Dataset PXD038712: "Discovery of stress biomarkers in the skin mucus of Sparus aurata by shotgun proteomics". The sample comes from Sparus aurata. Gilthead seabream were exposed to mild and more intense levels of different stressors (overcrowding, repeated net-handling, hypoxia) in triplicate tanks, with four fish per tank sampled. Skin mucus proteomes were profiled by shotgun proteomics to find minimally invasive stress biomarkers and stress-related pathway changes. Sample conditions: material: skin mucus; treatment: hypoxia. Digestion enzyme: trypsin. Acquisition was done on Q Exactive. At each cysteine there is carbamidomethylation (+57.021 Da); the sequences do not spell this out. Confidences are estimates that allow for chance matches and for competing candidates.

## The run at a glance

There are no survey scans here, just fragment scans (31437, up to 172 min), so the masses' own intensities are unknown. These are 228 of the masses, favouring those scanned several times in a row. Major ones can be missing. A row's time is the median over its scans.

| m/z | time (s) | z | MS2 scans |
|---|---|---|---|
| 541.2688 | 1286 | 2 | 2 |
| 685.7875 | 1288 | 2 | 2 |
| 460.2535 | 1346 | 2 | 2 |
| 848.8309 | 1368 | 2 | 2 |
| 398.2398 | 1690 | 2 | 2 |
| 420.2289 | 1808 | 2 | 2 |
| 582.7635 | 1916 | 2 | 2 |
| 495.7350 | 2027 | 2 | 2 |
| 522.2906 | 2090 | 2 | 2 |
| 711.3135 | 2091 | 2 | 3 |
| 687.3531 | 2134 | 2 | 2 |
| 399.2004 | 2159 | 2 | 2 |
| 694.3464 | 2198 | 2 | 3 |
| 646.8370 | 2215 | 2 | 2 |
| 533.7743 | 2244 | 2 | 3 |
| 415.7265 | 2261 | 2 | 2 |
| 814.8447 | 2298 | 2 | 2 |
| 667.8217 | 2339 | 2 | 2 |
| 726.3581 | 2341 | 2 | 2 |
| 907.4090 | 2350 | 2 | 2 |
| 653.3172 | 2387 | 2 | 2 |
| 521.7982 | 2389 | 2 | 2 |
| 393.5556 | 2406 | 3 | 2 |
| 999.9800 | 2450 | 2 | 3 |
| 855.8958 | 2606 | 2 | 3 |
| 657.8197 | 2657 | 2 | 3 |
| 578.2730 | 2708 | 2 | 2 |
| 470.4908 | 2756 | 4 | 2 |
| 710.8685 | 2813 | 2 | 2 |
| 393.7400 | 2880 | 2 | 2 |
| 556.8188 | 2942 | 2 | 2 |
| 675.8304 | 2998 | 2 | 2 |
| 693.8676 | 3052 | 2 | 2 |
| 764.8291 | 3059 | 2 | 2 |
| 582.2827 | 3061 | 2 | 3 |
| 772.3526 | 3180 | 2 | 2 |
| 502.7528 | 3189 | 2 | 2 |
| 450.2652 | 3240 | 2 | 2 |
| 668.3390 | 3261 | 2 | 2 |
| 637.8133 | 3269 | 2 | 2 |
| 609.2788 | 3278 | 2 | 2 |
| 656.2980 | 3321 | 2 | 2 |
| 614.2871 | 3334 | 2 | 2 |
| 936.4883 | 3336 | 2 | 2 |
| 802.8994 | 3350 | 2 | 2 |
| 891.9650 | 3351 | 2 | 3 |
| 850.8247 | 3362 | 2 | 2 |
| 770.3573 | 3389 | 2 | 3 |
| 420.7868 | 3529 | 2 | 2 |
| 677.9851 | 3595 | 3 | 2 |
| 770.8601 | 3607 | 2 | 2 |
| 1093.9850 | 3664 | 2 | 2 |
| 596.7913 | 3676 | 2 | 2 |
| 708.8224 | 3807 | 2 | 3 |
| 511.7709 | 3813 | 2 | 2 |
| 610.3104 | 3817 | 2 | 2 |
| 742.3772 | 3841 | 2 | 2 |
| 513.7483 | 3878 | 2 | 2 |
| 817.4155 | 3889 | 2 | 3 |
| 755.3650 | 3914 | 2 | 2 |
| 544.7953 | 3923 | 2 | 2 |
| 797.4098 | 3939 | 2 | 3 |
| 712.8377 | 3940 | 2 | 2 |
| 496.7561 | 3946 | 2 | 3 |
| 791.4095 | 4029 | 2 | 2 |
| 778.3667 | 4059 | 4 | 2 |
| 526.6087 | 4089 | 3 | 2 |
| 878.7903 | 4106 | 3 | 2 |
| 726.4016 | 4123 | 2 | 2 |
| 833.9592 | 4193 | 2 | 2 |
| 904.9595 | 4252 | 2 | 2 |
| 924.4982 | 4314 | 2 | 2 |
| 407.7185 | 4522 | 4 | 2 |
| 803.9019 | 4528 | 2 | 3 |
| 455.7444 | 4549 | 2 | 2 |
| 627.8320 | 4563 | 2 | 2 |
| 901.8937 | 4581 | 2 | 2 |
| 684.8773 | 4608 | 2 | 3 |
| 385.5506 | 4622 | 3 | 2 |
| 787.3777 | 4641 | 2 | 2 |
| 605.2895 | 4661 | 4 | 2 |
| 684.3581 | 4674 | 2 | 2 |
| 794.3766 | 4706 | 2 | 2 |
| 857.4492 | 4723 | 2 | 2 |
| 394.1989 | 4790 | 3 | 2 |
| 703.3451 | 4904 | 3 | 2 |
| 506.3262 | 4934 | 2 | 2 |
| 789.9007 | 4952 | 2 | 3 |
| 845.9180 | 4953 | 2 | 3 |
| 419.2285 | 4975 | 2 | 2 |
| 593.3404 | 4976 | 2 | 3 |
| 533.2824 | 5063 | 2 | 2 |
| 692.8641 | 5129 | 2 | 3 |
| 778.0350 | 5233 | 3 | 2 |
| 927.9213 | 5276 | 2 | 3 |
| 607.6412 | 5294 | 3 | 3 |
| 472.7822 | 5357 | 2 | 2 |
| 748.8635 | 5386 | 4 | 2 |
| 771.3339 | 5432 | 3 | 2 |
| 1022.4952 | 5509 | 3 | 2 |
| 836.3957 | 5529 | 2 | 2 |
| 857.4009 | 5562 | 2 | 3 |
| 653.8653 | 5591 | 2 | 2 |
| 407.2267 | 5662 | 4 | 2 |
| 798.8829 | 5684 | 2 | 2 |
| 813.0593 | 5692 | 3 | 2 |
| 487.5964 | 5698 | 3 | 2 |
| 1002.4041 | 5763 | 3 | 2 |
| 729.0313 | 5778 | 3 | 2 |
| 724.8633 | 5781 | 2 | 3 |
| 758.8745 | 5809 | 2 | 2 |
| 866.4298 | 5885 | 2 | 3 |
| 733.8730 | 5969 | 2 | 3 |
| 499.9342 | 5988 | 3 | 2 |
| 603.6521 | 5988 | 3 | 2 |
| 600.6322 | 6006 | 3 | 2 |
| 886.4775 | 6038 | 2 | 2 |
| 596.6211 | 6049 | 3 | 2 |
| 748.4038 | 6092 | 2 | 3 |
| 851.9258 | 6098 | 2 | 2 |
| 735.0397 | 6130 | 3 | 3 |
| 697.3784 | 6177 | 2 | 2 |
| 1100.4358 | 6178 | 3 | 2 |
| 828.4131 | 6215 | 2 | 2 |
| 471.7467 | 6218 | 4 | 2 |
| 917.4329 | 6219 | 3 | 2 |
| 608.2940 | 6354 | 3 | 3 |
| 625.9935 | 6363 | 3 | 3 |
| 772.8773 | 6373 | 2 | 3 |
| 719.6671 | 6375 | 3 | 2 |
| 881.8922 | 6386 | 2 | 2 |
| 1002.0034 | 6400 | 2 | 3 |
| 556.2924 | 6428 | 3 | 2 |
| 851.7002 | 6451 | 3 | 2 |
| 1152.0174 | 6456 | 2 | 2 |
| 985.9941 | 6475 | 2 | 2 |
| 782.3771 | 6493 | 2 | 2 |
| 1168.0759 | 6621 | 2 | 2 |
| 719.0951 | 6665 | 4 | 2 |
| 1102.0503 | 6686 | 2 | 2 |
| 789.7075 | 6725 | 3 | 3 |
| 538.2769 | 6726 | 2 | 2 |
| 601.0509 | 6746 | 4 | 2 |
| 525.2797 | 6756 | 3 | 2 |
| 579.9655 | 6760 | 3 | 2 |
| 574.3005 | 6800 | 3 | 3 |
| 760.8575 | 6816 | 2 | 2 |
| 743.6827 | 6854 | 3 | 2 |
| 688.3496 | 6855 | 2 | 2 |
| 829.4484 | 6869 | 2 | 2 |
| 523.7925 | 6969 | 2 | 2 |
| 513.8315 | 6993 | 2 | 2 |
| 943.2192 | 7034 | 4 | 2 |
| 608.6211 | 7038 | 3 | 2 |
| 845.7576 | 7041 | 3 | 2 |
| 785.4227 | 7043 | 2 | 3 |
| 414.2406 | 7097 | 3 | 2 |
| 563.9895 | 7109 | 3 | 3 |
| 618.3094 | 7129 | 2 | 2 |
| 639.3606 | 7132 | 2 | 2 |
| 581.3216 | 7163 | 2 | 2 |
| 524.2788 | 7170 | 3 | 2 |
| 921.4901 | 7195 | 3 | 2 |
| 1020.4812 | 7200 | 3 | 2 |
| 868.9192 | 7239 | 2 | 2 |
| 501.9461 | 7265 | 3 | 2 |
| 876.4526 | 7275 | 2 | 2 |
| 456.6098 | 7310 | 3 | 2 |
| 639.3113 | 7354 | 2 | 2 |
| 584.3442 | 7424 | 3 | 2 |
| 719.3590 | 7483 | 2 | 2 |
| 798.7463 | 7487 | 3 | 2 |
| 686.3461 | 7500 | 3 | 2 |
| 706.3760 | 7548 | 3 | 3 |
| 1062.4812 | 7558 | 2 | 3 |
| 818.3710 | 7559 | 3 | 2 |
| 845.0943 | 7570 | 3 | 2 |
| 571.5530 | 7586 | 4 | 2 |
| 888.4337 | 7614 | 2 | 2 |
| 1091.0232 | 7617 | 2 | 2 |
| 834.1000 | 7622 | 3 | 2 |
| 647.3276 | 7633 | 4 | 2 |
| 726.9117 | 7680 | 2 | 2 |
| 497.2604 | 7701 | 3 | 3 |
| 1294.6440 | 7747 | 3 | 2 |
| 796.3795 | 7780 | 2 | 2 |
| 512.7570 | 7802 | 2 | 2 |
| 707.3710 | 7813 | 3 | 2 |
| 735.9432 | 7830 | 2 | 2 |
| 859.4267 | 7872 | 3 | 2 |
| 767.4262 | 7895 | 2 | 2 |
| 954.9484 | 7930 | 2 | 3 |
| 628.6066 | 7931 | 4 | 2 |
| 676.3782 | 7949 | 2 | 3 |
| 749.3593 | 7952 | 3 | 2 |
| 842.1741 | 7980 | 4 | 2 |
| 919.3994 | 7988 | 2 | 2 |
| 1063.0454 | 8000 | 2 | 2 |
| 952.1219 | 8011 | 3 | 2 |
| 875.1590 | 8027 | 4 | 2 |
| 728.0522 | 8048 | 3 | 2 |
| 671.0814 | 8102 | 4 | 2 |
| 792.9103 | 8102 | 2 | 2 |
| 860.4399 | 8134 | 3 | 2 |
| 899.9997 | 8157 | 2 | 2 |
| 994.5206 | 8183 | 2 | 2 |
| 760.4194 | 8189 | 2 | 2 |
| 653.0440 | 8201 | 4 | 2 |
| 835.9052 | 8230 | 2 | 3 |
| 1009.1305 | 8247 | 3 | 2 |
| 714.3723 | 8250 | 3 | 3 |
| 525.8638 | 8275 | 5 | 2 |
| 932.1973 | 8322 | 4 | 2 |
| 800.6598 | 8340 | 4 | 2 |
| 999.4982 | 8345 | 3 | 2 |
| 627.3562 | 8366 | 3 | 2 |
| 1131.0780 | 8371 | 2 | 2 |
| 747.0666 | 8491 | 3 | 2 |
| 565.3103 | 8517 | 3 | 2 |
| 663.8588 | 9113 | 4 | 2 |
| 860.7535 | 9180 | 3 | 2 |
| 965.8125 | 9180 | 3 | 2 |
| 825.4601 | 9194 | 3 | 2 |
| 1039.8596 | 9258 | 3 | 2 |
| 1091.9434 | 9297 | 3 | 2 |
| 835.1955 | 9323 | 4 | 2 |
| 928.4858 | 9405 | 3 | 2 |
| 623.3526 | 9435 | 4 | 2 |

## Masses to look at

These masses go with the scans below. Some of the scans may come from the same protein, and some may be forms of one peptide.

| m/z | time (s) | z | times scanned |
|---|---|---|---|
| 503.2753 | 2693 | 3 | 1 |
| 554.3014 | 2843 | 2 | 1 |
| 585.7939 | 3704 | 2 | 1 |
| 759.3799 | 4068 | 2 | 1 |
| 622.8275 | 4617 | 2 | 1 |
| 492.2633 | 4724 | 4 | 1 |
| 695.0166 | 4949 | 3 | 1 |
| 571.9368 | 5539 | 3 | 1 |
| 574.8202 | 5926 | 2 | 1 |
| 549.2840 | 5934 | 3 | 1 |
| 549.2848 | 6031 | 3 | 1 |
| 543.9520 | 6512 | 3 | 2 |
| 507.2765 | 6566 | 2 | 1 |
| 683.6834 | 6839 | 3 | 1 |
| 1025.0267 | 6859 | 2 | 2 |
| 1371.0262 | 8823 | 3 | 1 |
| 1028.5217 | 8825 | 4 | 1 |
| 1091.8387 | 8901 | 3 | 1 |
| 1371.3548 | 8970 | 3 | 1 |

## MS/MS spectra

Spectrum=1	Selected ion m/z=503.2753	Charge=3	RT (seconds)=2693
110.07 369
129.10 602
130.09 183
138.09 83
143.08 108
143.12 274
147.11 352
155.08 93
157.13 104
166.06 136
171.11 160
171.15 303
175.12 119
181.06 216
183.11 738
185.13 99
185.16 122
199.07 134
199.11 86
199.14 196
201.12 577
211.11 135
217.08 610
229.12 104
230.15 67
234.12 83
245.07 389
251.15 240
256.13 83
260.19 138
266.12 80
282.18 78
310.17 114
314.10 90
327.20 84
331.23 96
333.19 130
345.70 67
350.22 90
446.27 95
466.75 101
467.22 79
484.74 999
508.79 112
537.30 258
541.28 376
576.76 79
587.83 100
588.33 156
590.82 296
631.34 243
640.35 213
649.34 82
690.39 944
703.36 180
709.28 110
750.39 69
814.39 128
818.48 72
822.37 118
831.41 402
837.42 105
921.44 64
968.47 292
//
Fragment matches:
y1 +K 147.11
y2 +L 260.19
y3 +A 331.23
y5 +QE 588.33
y6 +D 703.36
y7 +Q 831.41
y8 +H 968.47
y8++ 484.74
y9++ +I 541.28
y10++ +V 590.82
y11++ +V 640.35
b2 +EV 229.12
y1-H2O 129.10
y1-NH3 130.09
y7-NH3 814.39
y11-H2O++ 631.34
b2-H2O 211.11
b3-H2O 310.17
a2 201.12
internal VIH 350.22
imm. H 110.07
Match: EVVVIHQDQEALK 99%
Likely also present: DESTGPTKPFITGR [z=3] - y1 175.12, b2 245.07, y3 333.19, y4 446.27, y6 690.39, y7 818.48

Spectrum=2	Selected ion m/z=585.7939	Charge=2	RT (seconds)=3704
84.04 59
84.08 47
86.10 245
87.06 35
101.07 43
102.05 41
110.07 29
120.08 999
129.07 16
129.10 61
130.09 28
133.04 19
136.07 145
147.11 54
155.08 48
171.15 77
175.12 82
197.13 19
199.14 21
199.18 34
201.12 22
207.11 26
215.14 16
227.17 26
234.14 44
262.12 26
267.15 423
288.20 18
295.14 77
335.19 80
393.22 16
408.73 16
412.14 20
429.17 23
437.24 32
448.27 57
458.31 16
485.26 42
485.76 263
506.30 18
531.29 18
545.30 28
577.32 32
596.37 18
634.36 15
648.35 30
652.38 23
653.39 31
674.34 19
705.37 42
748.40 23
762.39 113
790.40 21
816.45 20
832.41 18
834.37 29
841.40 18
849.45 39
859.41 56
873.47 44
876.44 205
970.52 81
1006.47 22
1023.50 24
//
Fragment matches:
y1 +K 147.11
y2 +S 234.14
y3 +T 335.19
y4 +L 448.27
y5 +E 577.32
y6 +A 648.35
y7 +G 705.37
y8 +G 762.39
y9 +N 876.44
y10 +F 1023.50
b2 +FF 295.14
y1-H2O 129.10
y1-NH3 130.09
y9-NH3 859.41
a2 267.15
internal GA-CO 101.07
internal GA 129.07
internal LT-H2O 197.13
internal LT 215.14
internal FN 262.12
imm. E-H2O 84.04
imm. K-NH3 84.08
imm. L/I 86.10
imm. N 87.06
imm. E 102.05
imm. F 120.08
Match: FFNGGAELTSK 99%
Likely also present: IYRDLEQCEEQIR [z=3] - y1 175.12, y2 288.20, y4 545.30, y5 674.34, b6 790.40, y6 834.37

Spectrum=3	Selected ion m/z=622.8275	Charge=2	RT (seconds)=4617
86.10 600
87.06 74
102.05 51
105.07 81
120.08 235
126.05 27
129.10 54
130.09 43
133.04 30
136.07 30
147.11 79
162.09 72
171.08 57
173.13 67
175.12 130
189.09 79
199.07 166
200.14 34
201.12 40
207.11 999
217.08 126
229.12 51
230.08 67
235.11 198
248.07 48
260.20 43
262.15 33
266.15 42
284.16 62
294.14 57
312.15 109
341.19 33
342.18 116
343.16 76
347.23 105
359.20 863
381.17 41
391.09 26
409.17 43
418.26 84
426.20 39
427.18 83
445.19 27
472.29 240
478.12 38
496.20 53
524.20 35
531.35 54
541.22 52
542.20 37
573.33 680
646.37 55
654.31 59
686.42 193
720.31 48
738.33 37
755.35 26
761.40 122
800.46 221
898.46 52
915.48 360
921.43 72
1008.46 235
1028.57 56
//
Fragment matches:
y1 +R 175.12
y2 +S 262.15
y3 +P 359.20
y4 +I 472.29
y5 +T 573.33
y6 +L 686.42
y7 +N 800.46
y8 +D 915.48
y9 +I 1028.57
b2 +ES 217.08
b4 +ID 445.19
y3-H2O 341.19
y3-NH3 342.18
y8-NH3 898.46
b2-H2O 199.07
b3-H2O 312.15
b4-H2O 427.18
b5-H2O 541.22
b5-NH3 542.20
b6-H2O 654.31
b7-H2O 755.35
a1 102.05
a2 189.09
internal SI-CO 173.13
internal SI 201.12
internal ID 229.12
internal DN 230.08
internal IDN 343.16
imm. L/I 86.10
imm. N 87.06
Match: ESIDNLTIPSR 99%
Likely also present: SFSCDDLASLK [z=2] - y1 147.11, b2 235.11, y2 260.20, y3 347.23, y4 418.26, y5 531.35, y6 646.37, y7 761.40, y8 921.43, y9 1008.46

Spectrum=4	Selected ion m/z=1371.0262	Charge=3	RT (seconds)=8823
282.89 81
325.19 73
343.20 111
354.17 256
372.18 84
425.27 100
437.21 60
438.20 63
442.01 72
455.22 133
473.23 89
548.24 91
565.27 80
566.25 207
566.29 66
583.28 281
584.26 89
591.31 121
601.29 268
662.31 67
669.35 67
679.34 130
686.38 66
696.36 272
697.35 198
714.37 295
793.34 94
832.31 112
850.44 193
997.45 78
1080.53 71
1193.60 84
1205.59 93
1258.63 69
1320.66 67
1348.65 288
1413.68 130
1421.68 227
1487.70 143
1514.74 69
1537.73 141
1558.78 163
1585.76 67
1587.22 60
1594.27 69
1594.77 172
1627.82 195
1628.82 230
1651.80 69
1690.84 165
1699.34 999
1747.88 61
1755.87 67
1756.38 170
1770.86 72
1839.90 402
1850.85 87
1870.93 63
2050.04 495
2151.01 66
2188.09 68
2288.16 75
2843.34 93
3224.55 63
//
Fragment matches:
y4 566.29
y7 +GQV 850.44
y9 +TE 1080.53
y10 +I 1193.60
y12 +GY 1413.68
y13 +T 1514.74
y14 +L 1627.82
y16 +PD 1839.90
y18 +PI 2050.04
y20 +TH 2288.16
y22++ +DI 1258.63
y25++ +PND 1421.68
y27++ +TM 1537.73
y28++ +L 1594.27
y30++ +PI 1699.34
y31++ +I 1755.87
b4 372.18
b5 +T 473.23
b6 +Q 601.29
b7 +I 714.37
y28-NH3++ 1585.76
y30-NH3++ 1690.84
b4-H2O 354.17
b5-H2O 455.22
b6-H2O 583.28
b6-NH3 584.26
b7-H2O 696.36
b7-NH3 697.35
a7 686.38
internal ITQ-H2O 325.19
internal ITQ 343.20
internal PILT 425.27
y28++ iso1 1594.77
y14 iso1 1628.82
y31++ iso1 1756.38
Match: NGSITQIPILTMPNDDITHPIPDLTGYITEGQVYIDR 95%

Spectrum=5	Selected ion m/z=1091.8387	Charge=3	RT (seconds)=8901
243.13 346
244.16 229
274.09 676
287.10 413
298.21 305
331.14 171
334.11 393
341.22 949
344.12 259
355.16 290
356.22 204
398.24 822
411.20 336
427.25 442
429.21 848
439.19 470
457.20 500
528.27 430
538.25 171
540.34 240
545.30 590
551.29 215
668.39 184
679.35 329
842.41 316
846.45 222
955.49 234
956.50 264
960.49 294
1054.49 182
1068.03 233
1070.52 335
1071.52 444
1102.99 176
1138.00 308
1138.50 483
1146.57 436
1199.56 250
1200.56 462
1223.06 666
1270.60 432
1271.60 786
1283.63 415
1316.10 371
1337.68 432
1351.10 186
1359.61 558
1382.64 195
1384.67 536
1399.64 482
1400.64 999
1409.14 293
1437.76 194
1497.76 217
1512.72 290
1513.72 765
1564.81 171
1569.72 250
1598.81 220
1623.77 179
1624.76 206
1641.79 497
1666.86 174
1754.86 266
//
Fragment matches:
y2 +PK 244.16
y3 +P 341.22
y4 +G 398.24
y5 +F 545.30
y8 +GMI 846.45
y9 +N 960.49
y10 +W 1146.57
y11 +H 1283.63
y12 +T 1384.67
y13 +L 1497.76
y14 +T 1598.81
y20++ 1138.00
y22++ +GL 1223.06
y23++ +W 1316.10
y24++ +S 1359.61
y25++ +V 1409.14
b4 287.10
b5 +G 344.12
b6 +I 457.20
b12 1070.52
y5-NH3 528.27
y24-NH3++ 1351.10
y25-NH3++ 1400.64
b6-H2O 439.19
b7-H2O 538.25
a6 429.21
internal SWG 331.14
b12 iso1 1071.52
y20++ iso1 1138.50
Match: GGGDGIVSWGLADDEDMTLTHWNGMIFGPPK 99%

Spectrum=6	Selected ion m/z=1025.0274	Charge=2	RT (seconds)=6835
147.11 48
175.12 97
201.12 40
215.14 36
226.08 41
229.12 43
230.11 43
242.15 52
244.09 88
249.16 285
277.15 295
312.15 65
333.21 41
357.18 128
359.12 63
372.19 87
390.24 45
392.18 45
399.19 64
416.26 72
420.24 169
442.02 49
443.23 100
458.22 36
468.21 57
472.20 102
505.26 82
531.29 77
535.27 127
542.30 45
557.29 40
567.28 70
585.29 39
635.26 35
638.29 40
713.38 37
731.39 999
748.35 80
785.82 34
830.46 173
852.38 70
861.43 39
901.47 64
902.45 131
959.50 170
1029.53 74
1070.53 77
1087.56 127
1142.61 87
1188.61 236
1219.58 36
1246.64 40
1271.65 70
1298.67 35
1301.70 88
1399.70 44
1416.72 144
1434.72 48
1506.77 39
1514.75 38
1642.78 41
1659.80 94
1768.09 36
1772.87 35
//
Fragment matches:
y1 +K 147.11
y3 +SV 333.21
y4 +S 420.24
y5 +D 535.27
y7 +PV 731.39
y8 +V 830.46
y9 +E 959.50
y10 +Q 1087.56
y11 +T 1188.61
y12 +L 1301.70
y13 +D 1416.72
y15 +DQ 1659.80
y16 +L 1772.87
b2 +LY 277.15
b3 +L 390.24
b4 +D 505.26
b6 +QD 748.35
b7 +L 861.43
b10 +TQE 1219.58
y7-H2O 713.38
y10-NH3 1070.53
y13-NH3 1399.70
y15-NH3 1642.78
a2 249.16
internal LD-CO 201.12
internal LT 215.14
internal LD 229.12
internal TQ 230.11
internal DQ 244.09
internal PVD 312.15
internal LDQ 357.18
internal DQD 359.12
internal YLD 392.18
internal PVDS 399.19
internal QDLT 458.22
internal LDQD 472.20
internal PVDSSV 585.29
Match: LYLDQDLTQEVPVDSSVK 99%

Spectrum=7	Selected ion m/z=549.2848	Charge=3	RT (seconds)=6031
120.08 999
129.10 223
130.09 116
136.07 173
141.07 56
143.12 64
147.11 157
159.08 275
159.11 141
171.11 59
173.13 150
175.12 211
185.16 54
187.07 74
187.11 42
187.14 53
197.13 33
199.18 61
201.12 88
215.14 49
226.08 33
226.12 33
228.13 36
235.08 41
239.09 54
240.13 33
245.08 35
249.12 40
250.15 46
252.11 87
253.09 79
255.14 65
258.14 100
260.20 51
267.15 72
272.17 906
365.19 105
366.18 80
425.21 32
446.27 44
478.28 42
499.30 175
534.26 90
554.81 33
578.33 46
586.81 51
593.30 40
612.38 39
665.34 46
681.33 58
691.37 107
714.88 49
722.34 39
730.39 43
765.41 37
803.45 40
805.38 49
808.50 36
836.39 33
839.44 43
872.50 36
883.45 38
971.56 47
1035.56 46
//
Fragment matches:
y1 +R 175.12
y4 +PQV 499.30
y4++ 250.15
y5 +L 612.38
y7 +LM[Oxidation] 872.50
y8 +Y 1035.56
y9++ +H 586.81
y12++ +SSI 730.39
b2 +DA 187.07
y7-CH4SO 808.50
y8-CH4SO 971.56
y9-CH4SO++ 554.81
a2 159.08
imm. Y 136.07
Match: DASSIHYLM[Oxidation]LPQVR 99%

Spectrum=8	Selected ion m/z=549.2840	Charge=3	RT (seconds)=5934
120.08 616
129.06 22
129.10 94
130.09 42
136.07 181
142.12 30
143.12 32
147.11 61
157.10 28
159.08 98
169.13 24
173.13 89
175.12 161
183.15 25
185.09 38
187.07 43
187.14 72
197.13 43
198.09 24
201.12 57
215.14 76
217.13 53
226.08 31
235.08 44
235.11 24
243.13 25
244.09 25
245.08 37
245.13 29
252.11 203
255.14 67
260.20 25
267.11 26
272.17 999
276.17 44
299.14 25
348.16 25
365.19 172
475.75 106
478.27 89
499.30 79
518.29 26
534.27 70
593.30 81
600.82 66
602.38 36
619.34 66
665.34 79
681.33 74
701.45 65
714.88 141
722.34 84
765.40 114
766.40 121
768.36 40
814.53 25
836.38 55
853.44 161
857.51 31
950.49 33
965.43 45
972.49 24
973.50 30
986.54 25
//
The same precursor as scan 7, but 2 min earlier. The peaks in common include scan 7's b2, y1 and y4.
Fragment matches:
y1 +R 175.12
y4 +PQV 499.30
y8++ 518.29
b2 +DA 187.07
a2 159.08
imm. Y 136.07
Match: DASSIHYLM[Oxidation]LPQVR 90%

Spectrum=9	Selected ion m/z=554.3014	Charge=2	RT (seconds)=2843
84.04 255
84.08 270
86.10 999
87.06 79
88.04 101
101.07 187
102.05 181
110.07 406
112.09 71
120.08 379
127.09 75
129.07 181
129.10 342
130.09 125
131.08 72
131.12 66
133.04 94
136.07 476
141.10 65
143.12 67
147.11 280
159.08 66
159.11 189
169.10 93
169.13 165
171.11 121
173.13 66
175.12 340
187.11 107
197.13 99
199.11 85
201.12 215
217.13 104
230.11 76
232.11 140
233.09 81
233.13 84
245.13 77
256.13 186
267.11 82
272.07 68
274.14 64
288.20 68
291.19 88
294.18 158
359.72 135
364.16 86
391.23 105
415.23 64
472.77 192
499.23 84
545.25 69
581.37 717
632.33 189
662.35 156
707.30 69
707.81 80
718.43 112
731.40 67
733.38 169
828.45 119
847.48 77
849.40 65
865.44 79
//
Fragment matches:
y1 +R 175.12
y5 581.37
y5++ 291.19
y6 +H 718.43
y6++ 359.72
y7 +E 847.48
y8++ +P 472.77
y7-H2O++ 415.23
a2 233.13
internal PEH 364.16
imm. E-H2O 84.04
imm. L/I 86.10
imm. E 102.05
imm. H 110.07
imm. R-NH3 112.09
imm. Y 136.07
Match: YPEHPPLVR 98%

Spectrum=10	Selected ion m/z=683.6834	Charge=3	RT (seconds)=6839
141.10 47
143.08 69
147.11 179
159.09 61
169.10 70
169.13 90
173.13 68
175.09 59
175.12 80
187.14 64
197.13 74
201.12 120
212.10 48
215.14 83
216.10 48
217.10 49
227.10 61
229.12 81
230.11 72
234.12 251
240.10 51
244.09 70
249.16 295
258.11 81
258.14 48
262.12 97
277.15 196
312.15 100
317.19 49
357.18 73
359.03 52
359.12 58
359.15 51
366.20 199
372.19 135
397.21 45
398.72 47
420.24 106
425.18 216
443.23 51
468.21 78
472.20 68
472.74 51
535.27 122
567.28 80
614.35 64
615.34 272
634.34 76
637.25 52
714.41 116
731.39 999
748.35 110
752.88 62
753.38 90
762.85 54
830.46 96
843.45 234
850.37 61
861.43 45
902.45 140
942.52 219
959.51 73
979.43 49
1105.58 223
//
Same neutral mass as scan 6, at another charge and at about the same time. Recurring here: that scan's b6, b7, y1, y4, y5, y7, y8 and y9.
Fragment matches:
y1 +K 147.11
y4 +SSV 420.24
y5 +D 535.27
y6 +V 634.34
y7 +P 731.39
y7++ 366.20
y8 +V 830.46
y9 +E 959.51
b2 +LY 277.15
b6 748.35
b7 +L 861.43
a2 249.16
internal PVD 312.15
internal LDQ 357.18
internal DQD 359.12
internal TQE 359.15
internal LDQD 472.20
Match: LYLDQDLTQEVPVDSSVK 99%

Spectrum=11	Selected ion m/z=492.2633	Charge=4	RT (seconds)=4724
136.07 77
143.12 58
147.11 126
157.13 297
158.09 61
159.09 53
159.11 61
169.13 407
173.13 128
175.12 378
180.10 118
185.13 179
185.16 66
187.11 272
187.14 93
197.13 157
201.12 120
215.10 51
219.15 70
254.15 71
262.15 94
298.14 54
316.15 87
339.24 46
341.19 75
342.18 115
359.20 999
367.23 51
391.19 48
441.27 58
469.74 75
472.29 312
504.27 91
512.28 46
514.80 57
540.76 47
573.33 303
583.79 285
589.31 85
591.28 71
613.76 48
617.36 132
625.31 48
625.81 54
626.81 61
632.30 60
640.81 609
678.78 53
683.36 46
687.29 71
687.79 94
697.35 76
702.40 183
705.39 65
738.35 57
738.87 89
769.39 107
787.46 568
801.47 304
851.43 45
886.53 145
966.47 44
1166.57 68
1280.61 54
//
Compared with scan 3, the neutral mass is about 721.38 Da heavier. Recurring here: that scan's y1, y2, y3, y4 and y5. Shifted by that mass: that scan's b4 to 1166.57 (b10 here).
Fragment matches:
y1 +R 175.12
y2 +S 262.15
y3 +P 359.20
y3++ 180.10
y4 +I 472.29
y5 +T 573.33
b2 +VT 201.12
b3 +D 316.15
b7 851.43
b8++ +S 469.74
b10 +ID 1166.57
b10++ 583.79
b11 +N 1280.61
b11++ 640.81
b12++ +L 697.35
y1-NH3 158.09
y3-H2O 341.19
y3-NH3 342.18
b3-H2O 298.14
b11-NH3++ 632.30
b13-H2O++ 738.87
a2 173.13
Match: VTDLHRESIDNLTIPSR 99%

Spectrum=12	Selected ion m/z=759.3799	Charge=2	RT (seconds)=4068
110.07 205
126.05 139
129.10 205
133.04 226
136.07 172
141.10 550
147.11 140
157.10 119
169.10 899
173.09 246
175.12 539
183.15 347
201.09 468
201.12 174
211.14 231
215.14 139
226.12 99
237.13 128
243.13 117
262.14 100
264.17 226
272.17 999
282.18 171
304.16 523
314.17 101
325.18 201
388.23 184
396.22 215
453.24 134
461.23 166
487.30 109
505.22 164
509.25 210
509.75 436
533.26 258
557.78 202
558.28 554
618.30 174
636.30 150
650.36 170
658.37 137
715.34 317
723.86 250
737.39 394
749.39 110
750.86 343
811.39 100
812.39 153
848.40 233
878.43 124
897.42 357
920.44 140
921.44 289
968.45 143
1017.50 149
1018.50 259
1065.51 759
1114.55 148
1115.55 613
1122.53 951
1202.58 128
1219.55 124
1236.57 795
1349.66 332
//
Fragment matches:
y1 +R 175.12
y3 +NV 388.23
y4 +V 487.30
y5 +Y 650.36
y6 +S 737.39
y7 +C 897.42
y8 +A 968.45
y9 +P 1065.51
y9++ 533.26
y10 +G 1122.53
y11 +N 1236.57
y12 +L 1349.66
y13++ +P 723.86
b2 +AP 169.10
b3 +L 282.18
b4 +N 396.22
b5 +G 453.24
y11-NH3 1219.55
y13-NH3++ 715.34
b3-H2O 264.17
a2 141.10
precursor-NH3++ 750.86
internal PL-CO 183.15
internal PL 211.14
internal GPA 226.12
internal PLN 325.18
imm. C(cam) 133.04
imm. Y 136.07
Match: APLNGPACSYVNVR 99%
Likely also present: VHSPSGALEECCVTEIDQDK [z=3] - y1 147.11, b2 237.13, y2 262.14, y4 505.22, y5 618.30, b7 636.30, b8 749.39, y7 848.40, b9 878.43

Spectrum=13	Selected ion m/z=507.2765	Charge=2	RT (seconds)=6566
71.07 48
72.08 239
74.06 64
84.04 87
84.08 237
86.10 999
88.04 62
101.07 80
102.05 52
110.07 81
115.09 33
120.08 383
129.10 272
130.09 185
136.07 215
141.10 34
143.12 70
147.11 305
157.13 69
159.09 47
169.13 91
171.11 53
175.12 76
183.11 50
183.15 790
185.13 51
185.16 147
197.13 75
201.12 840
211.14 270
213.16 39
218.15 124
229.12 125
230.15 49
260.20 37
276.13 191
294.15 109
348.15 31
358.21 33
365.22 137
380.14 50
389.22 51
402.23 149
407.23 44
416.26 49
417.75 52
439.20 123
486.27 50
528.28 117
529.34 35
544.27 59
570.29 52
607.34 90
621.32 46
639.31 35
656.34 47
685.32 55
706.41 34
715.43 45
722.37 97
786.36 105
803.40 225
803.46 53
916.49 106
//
Fragment matches:
y1 +K 147.11
y2 +A 218.15
y3 +F 365.22
y4 +Y 528.28
y5 +Q 656.34
y6 +F 803.40
y7 +L 916.49
b2 +PL 211.14
b3 +F 358.21
b4 +Q 486.27
y1-H2O 129.10
y1-NH3 130.09
y2-NH3 201.12
y5-NH3 639.31
a2 183.15
internal FQ 276.13
internal LFQ 389.22
internal FQY 439.20
imm. Q-NH3 84.04
imm. K-NH3 84.08
imm. L/I 86.10
imm. Q 101.07
imm. F 120.08
imm. Y 136.07
Match: PLFQYFAK 99%

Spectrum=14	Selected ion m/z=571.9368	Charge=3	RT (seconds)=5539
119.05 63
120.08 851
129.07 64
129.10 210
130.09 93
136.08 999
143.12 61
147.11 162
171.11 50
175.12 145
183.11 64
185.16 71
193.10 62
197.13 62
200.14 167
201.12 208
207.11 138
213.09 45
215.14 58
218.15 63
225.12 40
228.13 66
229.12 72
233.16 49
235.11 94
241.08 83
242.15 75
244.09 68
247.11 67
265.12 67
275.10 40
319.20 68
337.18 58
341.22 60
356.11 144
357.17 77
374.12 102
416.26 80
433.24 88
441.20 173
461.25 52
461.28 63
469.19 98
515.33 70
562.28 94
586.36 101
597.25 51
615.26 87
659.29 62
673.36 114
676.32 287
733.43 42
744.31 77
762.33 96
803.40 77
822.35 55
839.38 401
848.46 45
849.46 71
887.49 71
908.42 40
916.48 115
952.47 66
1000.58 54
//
Fragment matches:
y1 +K 147.11
y2 +A 218.15
y3 +T 319.20
y4 +N 433.24
y5 +E 562.28
y6 +N 676.32
y7 +Y 839.38
y8 +L 952.47
b3 +EED 374.12
b5 +IQ 615.26
b6 +F 762.33
y1-H2O 129.10
y1-NH3 130.09
y2-H2O 200.14
y2-NH3 201.12
y6-NH3 659.29
y7-NH3 822.35
b2-H2O 241.08
b3-H2O 356.11
b4-H2O 469.19
b5-H2O 597.25
b6-H2O 744.31
internal DI 229.12
internal IQ 242.15
internal NE 244.09
internal DIQ 357.17
imm. F 120.08
imm. Y 136.08
Match: EEDIQFLYNENTAK 99%

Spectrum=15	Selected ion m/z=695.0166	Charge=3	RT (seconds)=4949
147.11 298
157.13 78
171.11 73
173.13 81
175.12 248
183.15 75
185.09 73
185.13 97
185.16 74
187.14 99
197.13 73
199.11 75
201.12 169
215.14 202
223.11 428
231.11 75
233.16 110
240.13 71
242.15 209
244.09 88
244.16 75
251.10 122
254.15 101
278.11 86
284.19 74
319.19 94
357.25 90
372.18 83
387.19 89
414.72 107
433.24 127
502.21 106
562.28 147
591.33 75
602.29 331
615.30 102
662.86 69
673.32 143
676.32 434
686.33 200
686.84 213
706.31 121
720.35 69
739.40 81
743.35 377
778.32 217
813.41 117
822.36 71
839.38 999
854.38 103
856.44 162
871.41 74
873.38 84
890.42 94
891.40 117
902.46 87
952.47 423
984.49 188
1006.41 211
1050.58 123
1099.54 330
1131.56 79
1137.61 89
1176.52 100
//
Relative to scan 14, the neutral mass is about 369.24 Da heavier. The peaks in common include that scan's y1, y3, y4, y5, y6, y7 and y8. Moved by the same mass: scan 14's b3 to 743.35 (b6 here), b5 to 984.49 (b8 here), b6 to 1131.56 (b9 here).
Fragment matches:
y1 +K 147.11
y3 +TA 319.19
y4 +N 433.24
y5 +E 562.28
y6 +N 676.32
y7 +Y 839.38
y8 +L 952.47
y9 +F 1099.54
b2 +LQ 242.15
b6 743.35
b6++ 372.18
b7 +I 856.44
b8 +Q 984.49
b9 +F 1131.56
y2-NH3 201.12
y7-NH3 822.36
internal NE 244.09
internal YN 278.11
internal KEE 387.19
internal KEED 502.21
Match: LQKEEDIQFLYNENTAK 99%

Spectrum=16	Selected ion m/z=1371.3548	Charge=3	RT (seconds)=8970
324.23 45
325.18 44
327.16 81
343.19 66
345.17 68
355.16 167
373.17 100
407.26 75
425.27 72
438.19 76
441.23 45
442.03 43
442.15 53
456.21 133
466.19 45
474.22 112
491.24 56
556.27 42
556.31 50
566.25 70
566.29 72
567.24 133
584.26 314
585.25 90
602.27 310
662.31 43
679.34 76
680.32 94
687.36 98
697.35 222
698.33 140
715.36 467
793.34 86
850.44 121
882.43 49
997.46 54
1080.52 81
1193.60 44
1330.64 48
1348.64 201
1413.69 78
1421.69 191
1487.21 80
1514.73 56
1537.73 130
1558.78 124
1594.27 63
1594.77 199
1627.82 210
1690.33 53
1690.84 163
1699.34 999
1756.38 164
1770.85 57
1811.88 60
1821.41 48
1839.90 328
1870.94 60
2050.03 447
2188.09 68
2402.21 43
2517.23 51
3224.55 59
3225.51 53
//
Relative to scan 4, this peptide measures about 0.99 Da heavier. Recurring here: that scan's y13, y14, y16, y18, y25++, y27++, y28++ and y30++. Moved by the same mass: that scan's b4 to 373.17, b5 to 474.22, b6 to 602.27, b7 to 715.36.
Fragment matches:
y4 566.29
y7 +GQV 850.44
y9 +TE 1080.52
y10 +I 1193.60
y12 +GY 1413.69
y13 +T 1514.73
y14 +L 1627.82
y16 +PD 1839.90
y18 +PI 2050.03
y25++ 1421.69
y26++ +M 1487.21
y27++ +T 1537.73
y28++ +L 1594.27
y30++ +PI 1699.34
b4 373.17
b5 +T 474.22
b6 +Q 602.27
b7 +I 715.36
y30-H2O++ 1690.33
y30-NH3++ 1690.84
b4-H2O 355.16
b5-H2O 456.21
b6-H2O 584.26
b6-NH3 585.25
b7-H2O 697.35
b7-NH3 698.33
b29-NH3++ 1558.78
a4 345.17
a7 687.36
internal IPI 324.23
internal ITQ-H2O 325.18
internal ITQ 343.19
internal PILT 425.27
internal PNDD 442.15
internal VYID 491.24
internal PILTM 556.31
y28++ iso1 1594.77
Match: N[Deamidated]GSITQIPILTMPNDDITHPIPDLTGYITEGQVYIDR 90%

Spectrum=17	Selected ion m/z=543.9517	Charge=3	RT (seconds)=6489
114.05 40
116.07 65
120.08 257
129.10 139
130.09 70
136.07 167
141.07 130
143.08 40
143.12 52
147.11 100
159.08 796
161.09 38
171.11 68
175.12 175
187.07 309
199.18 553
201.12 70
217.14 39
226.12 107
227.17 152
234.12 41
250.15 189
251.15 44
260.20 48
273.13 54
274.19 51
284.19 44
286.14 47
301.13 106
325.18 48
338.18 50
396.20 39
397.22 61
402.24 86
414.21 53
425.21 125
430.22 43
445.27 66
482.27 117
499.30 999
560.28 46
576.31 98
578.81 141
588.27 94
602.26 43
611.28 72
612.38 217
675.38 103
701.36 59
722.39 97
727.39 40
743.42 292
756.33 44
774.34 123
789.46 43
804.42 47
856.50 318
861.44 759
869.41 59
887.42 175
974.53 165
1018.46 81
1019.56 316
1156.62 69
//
Against scan 8, the neutral mass is about 16.00 Da lighter. The peaks in common include that scan's b2, y1 and y4.
Fragment matches:
y1 +R 175.12
y2 +V 274.19
y3 +Q 402.24
y4 +P 499.30
y4++ 250.15
y5 +L 612.38
y6 +M 743.42
y7 +L 856.50
y8 +Y 1019.56
y9 +H 1156.62
y9++ 578.81
y12++ +SSI 722.39
b2 +DA 187.07
b6 611.28
b7 +Y 774.34
b8 +L 887.42
b9 +M 1018.46
y4-NH3 482.27
b7-H2O 756.33
b8-H2O 869.41
a2 159.08
internal SI 201.12
internal PQ 226.12
internal IH 251.15
internal HY-CO 273.13
internal HY 301.13
internal PQV 325.18
internal SIH 338.18
internal IHY 414.21
internal SSIH 425.21
imm. Y 136.07
Match: DASSIHYLMLPQVR 99%

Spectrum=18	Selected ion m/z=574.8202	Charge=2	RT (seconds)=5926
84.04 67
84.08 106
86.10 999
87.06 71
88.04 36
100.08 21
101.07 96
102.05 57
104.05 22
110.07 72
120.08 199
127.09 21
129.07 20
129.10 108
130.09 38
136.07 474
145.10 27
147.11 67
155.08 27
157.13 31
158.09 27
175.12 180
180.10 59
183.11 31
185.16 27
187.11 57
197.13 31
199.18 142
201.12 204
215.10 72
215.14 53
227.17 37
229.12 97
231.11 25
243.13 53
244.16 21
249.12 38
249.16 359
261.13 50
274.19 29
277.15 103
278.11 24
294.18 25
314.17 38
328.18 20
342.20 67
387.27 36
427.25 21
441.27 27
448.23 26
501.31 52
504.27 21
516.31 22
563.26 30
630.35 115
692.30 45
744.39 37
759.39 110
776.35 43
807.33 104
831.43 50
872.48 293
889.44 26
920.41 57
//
Fragment matches:
y1 +R 175.12
y2 +V 274.19
y4 +LN 501.31
y5 +E 630.35
y6 +E 759.39
y7 +L 872.48
b2 +YI 277.15
y1-NH3 158.09
a2 249.16
internal IL-CO 199.18
internal LE-CO 215.14
internal IL 227.17
internal LE 243.13
imm. E-H2O 84.04
imm. L/I 86.10
imm. N 87.06
imm. E 102.05
imm. Y 136.07
Match: YILEELNVR 98%

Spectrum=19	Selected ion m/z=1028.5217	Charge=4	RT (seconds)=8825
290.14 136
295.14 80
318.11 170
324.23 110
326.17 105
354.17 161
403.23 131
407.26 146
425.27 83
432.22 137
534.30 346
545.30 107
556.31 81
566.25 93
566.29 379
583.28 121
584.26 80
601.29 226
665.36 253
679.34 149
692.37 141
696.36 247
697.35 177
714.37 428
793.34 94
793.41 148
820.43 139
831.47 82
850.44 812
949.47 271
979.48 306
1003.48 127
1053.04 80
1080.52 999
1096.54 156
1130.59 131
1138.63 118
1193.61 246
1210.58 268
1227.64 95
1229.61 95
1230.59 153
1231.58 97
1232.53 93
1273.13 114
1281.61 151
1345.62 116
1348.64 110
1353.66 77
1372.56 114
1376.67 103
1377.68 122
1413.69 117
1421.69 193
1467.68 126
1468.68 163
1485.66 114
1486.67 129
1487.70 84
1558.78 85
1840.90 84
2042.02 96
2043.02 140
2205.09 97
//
The same neutral mass as scan 4, at another charge and at about the same time. The peaks in common include that scan's b6, b7, y4, y7, y9, y10, y12 and y25++.
Fragment matches:
y2 +DR 290.14
y3 +I 403.23
y4 +Y 566.29
y5 +V 665.36
y6 +Q 793.41
y7 +G 850.44
y8 +E 979.48
y9 +T 1080.52
y10 +I 1193.61
y12 +GY 1413.69
y25++ 1421.69
b6 601.29
b7 +I 714.37
b11 1138.63
b4-H2O 354.17
b6-H2O 583.28
b6-NH3 584.26
b7-H2O 696.36
b7-NH3 697.35
internal IPI 324.23
internal IPD 326.17
internal PILT 425.27
internal PILTM 556.31
Match: NGSITQIPILTMPNDDITHPIPDLTGYITEGQVYIDR 90%
Likely also present: FTLDCTHPVEDGIMDAANFEQFLQER [z=3] - y3 432.22, y4 545.30, y5 692.37, y6 820.43, y7 949.47, y8 1096.54, y9 1210.58, y10 1281.61, y12 1467.68, b13 1485.66

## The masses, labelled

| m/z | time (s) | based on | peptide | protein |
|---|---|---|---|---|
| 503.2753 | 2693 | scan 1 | EVVVIHQDQEALK | IARS1 |
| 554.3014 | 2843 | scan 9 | YPEHPPLVR | Ubiquitin-conjugating enzyme E2 variant 1 (A0A671TQ49) |
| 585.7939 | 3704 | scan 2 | FFNGGAELTSK | IARS1 |
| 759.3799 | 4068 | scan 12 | APLNGPACSYVNVR | IARS1 |
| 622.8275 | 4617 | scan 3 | ESIDNLTIPSR | IARS1 |
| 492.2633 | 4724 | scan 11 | VTDLHRESIDNLTIPSR | IARS1 |
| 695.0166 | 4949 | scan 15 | LQKEEDIQFLYNENTAK | IARS1 |
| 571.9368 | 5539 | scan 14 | EEDIQFLYNENTAK | IARS1 |
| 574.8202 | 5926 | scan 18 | YILEELNVR | IARS1 |
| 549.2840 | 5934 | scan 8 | DASSIHYLM[Oxidation]LPQVR | IARS1 |
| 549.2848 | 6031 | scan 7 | DASSIHYLM[Oxidation]LPQVR | IARS1 |
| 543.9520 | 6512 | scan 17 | DASSIHYLMLPQVR | IARS1 |
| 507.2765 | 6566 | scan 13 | PLFQYFAK | IARS1 |
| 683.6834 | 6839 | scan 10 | LYLDQDLTQEVPVDSSVK | IARS1 |
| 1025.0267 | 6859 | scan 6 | LYLDQDLTQEVPVDSSVK | IARS1 |
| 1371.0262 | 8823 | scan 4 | NGSITQIPILTMPNDDITHPIPDLTGYITEGQVYIDR | atp6v1ba |
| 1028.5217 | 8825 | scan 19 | NGSITQIPILTMPNDDITHPIPDLTGYITEGQVYIDR | atp6v1ba |
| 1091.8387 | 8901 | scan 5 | GGGDGIVSWGLADDEDMTLTHWNGMIFGPPK | Ubiquitin-conjugating enzyme E2 variant 1 (A0A671TQ49) |
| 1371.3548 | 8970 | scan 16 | N[Deamidated]GSITQIPILTMPNDDITHPIPDLTGYITEGQVYIDR | atp6v1ba |

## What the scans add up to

- Scans 1, 2, 3, 6, 7, 8, 10, 11, 12, 13, 14, 15, 17 and 18: 11 peptides of Isoleucine--tRNA ligase, cytoplasmic (IARS1, A0A671U5C9). These scans cover residues 317-324, 521-537, 696-712, 823-836, 875-887, 895-903, 1104-1117, 1162-1172 and 1259-1276 of its 1294 residues.
- Scans 5 and 9: 2 peptides of Ubiquitin-conjugating enzyme E2 variant 1 (A0A671TQ49). These scans cover residues 29-59 and 86-94 of its 158 residues.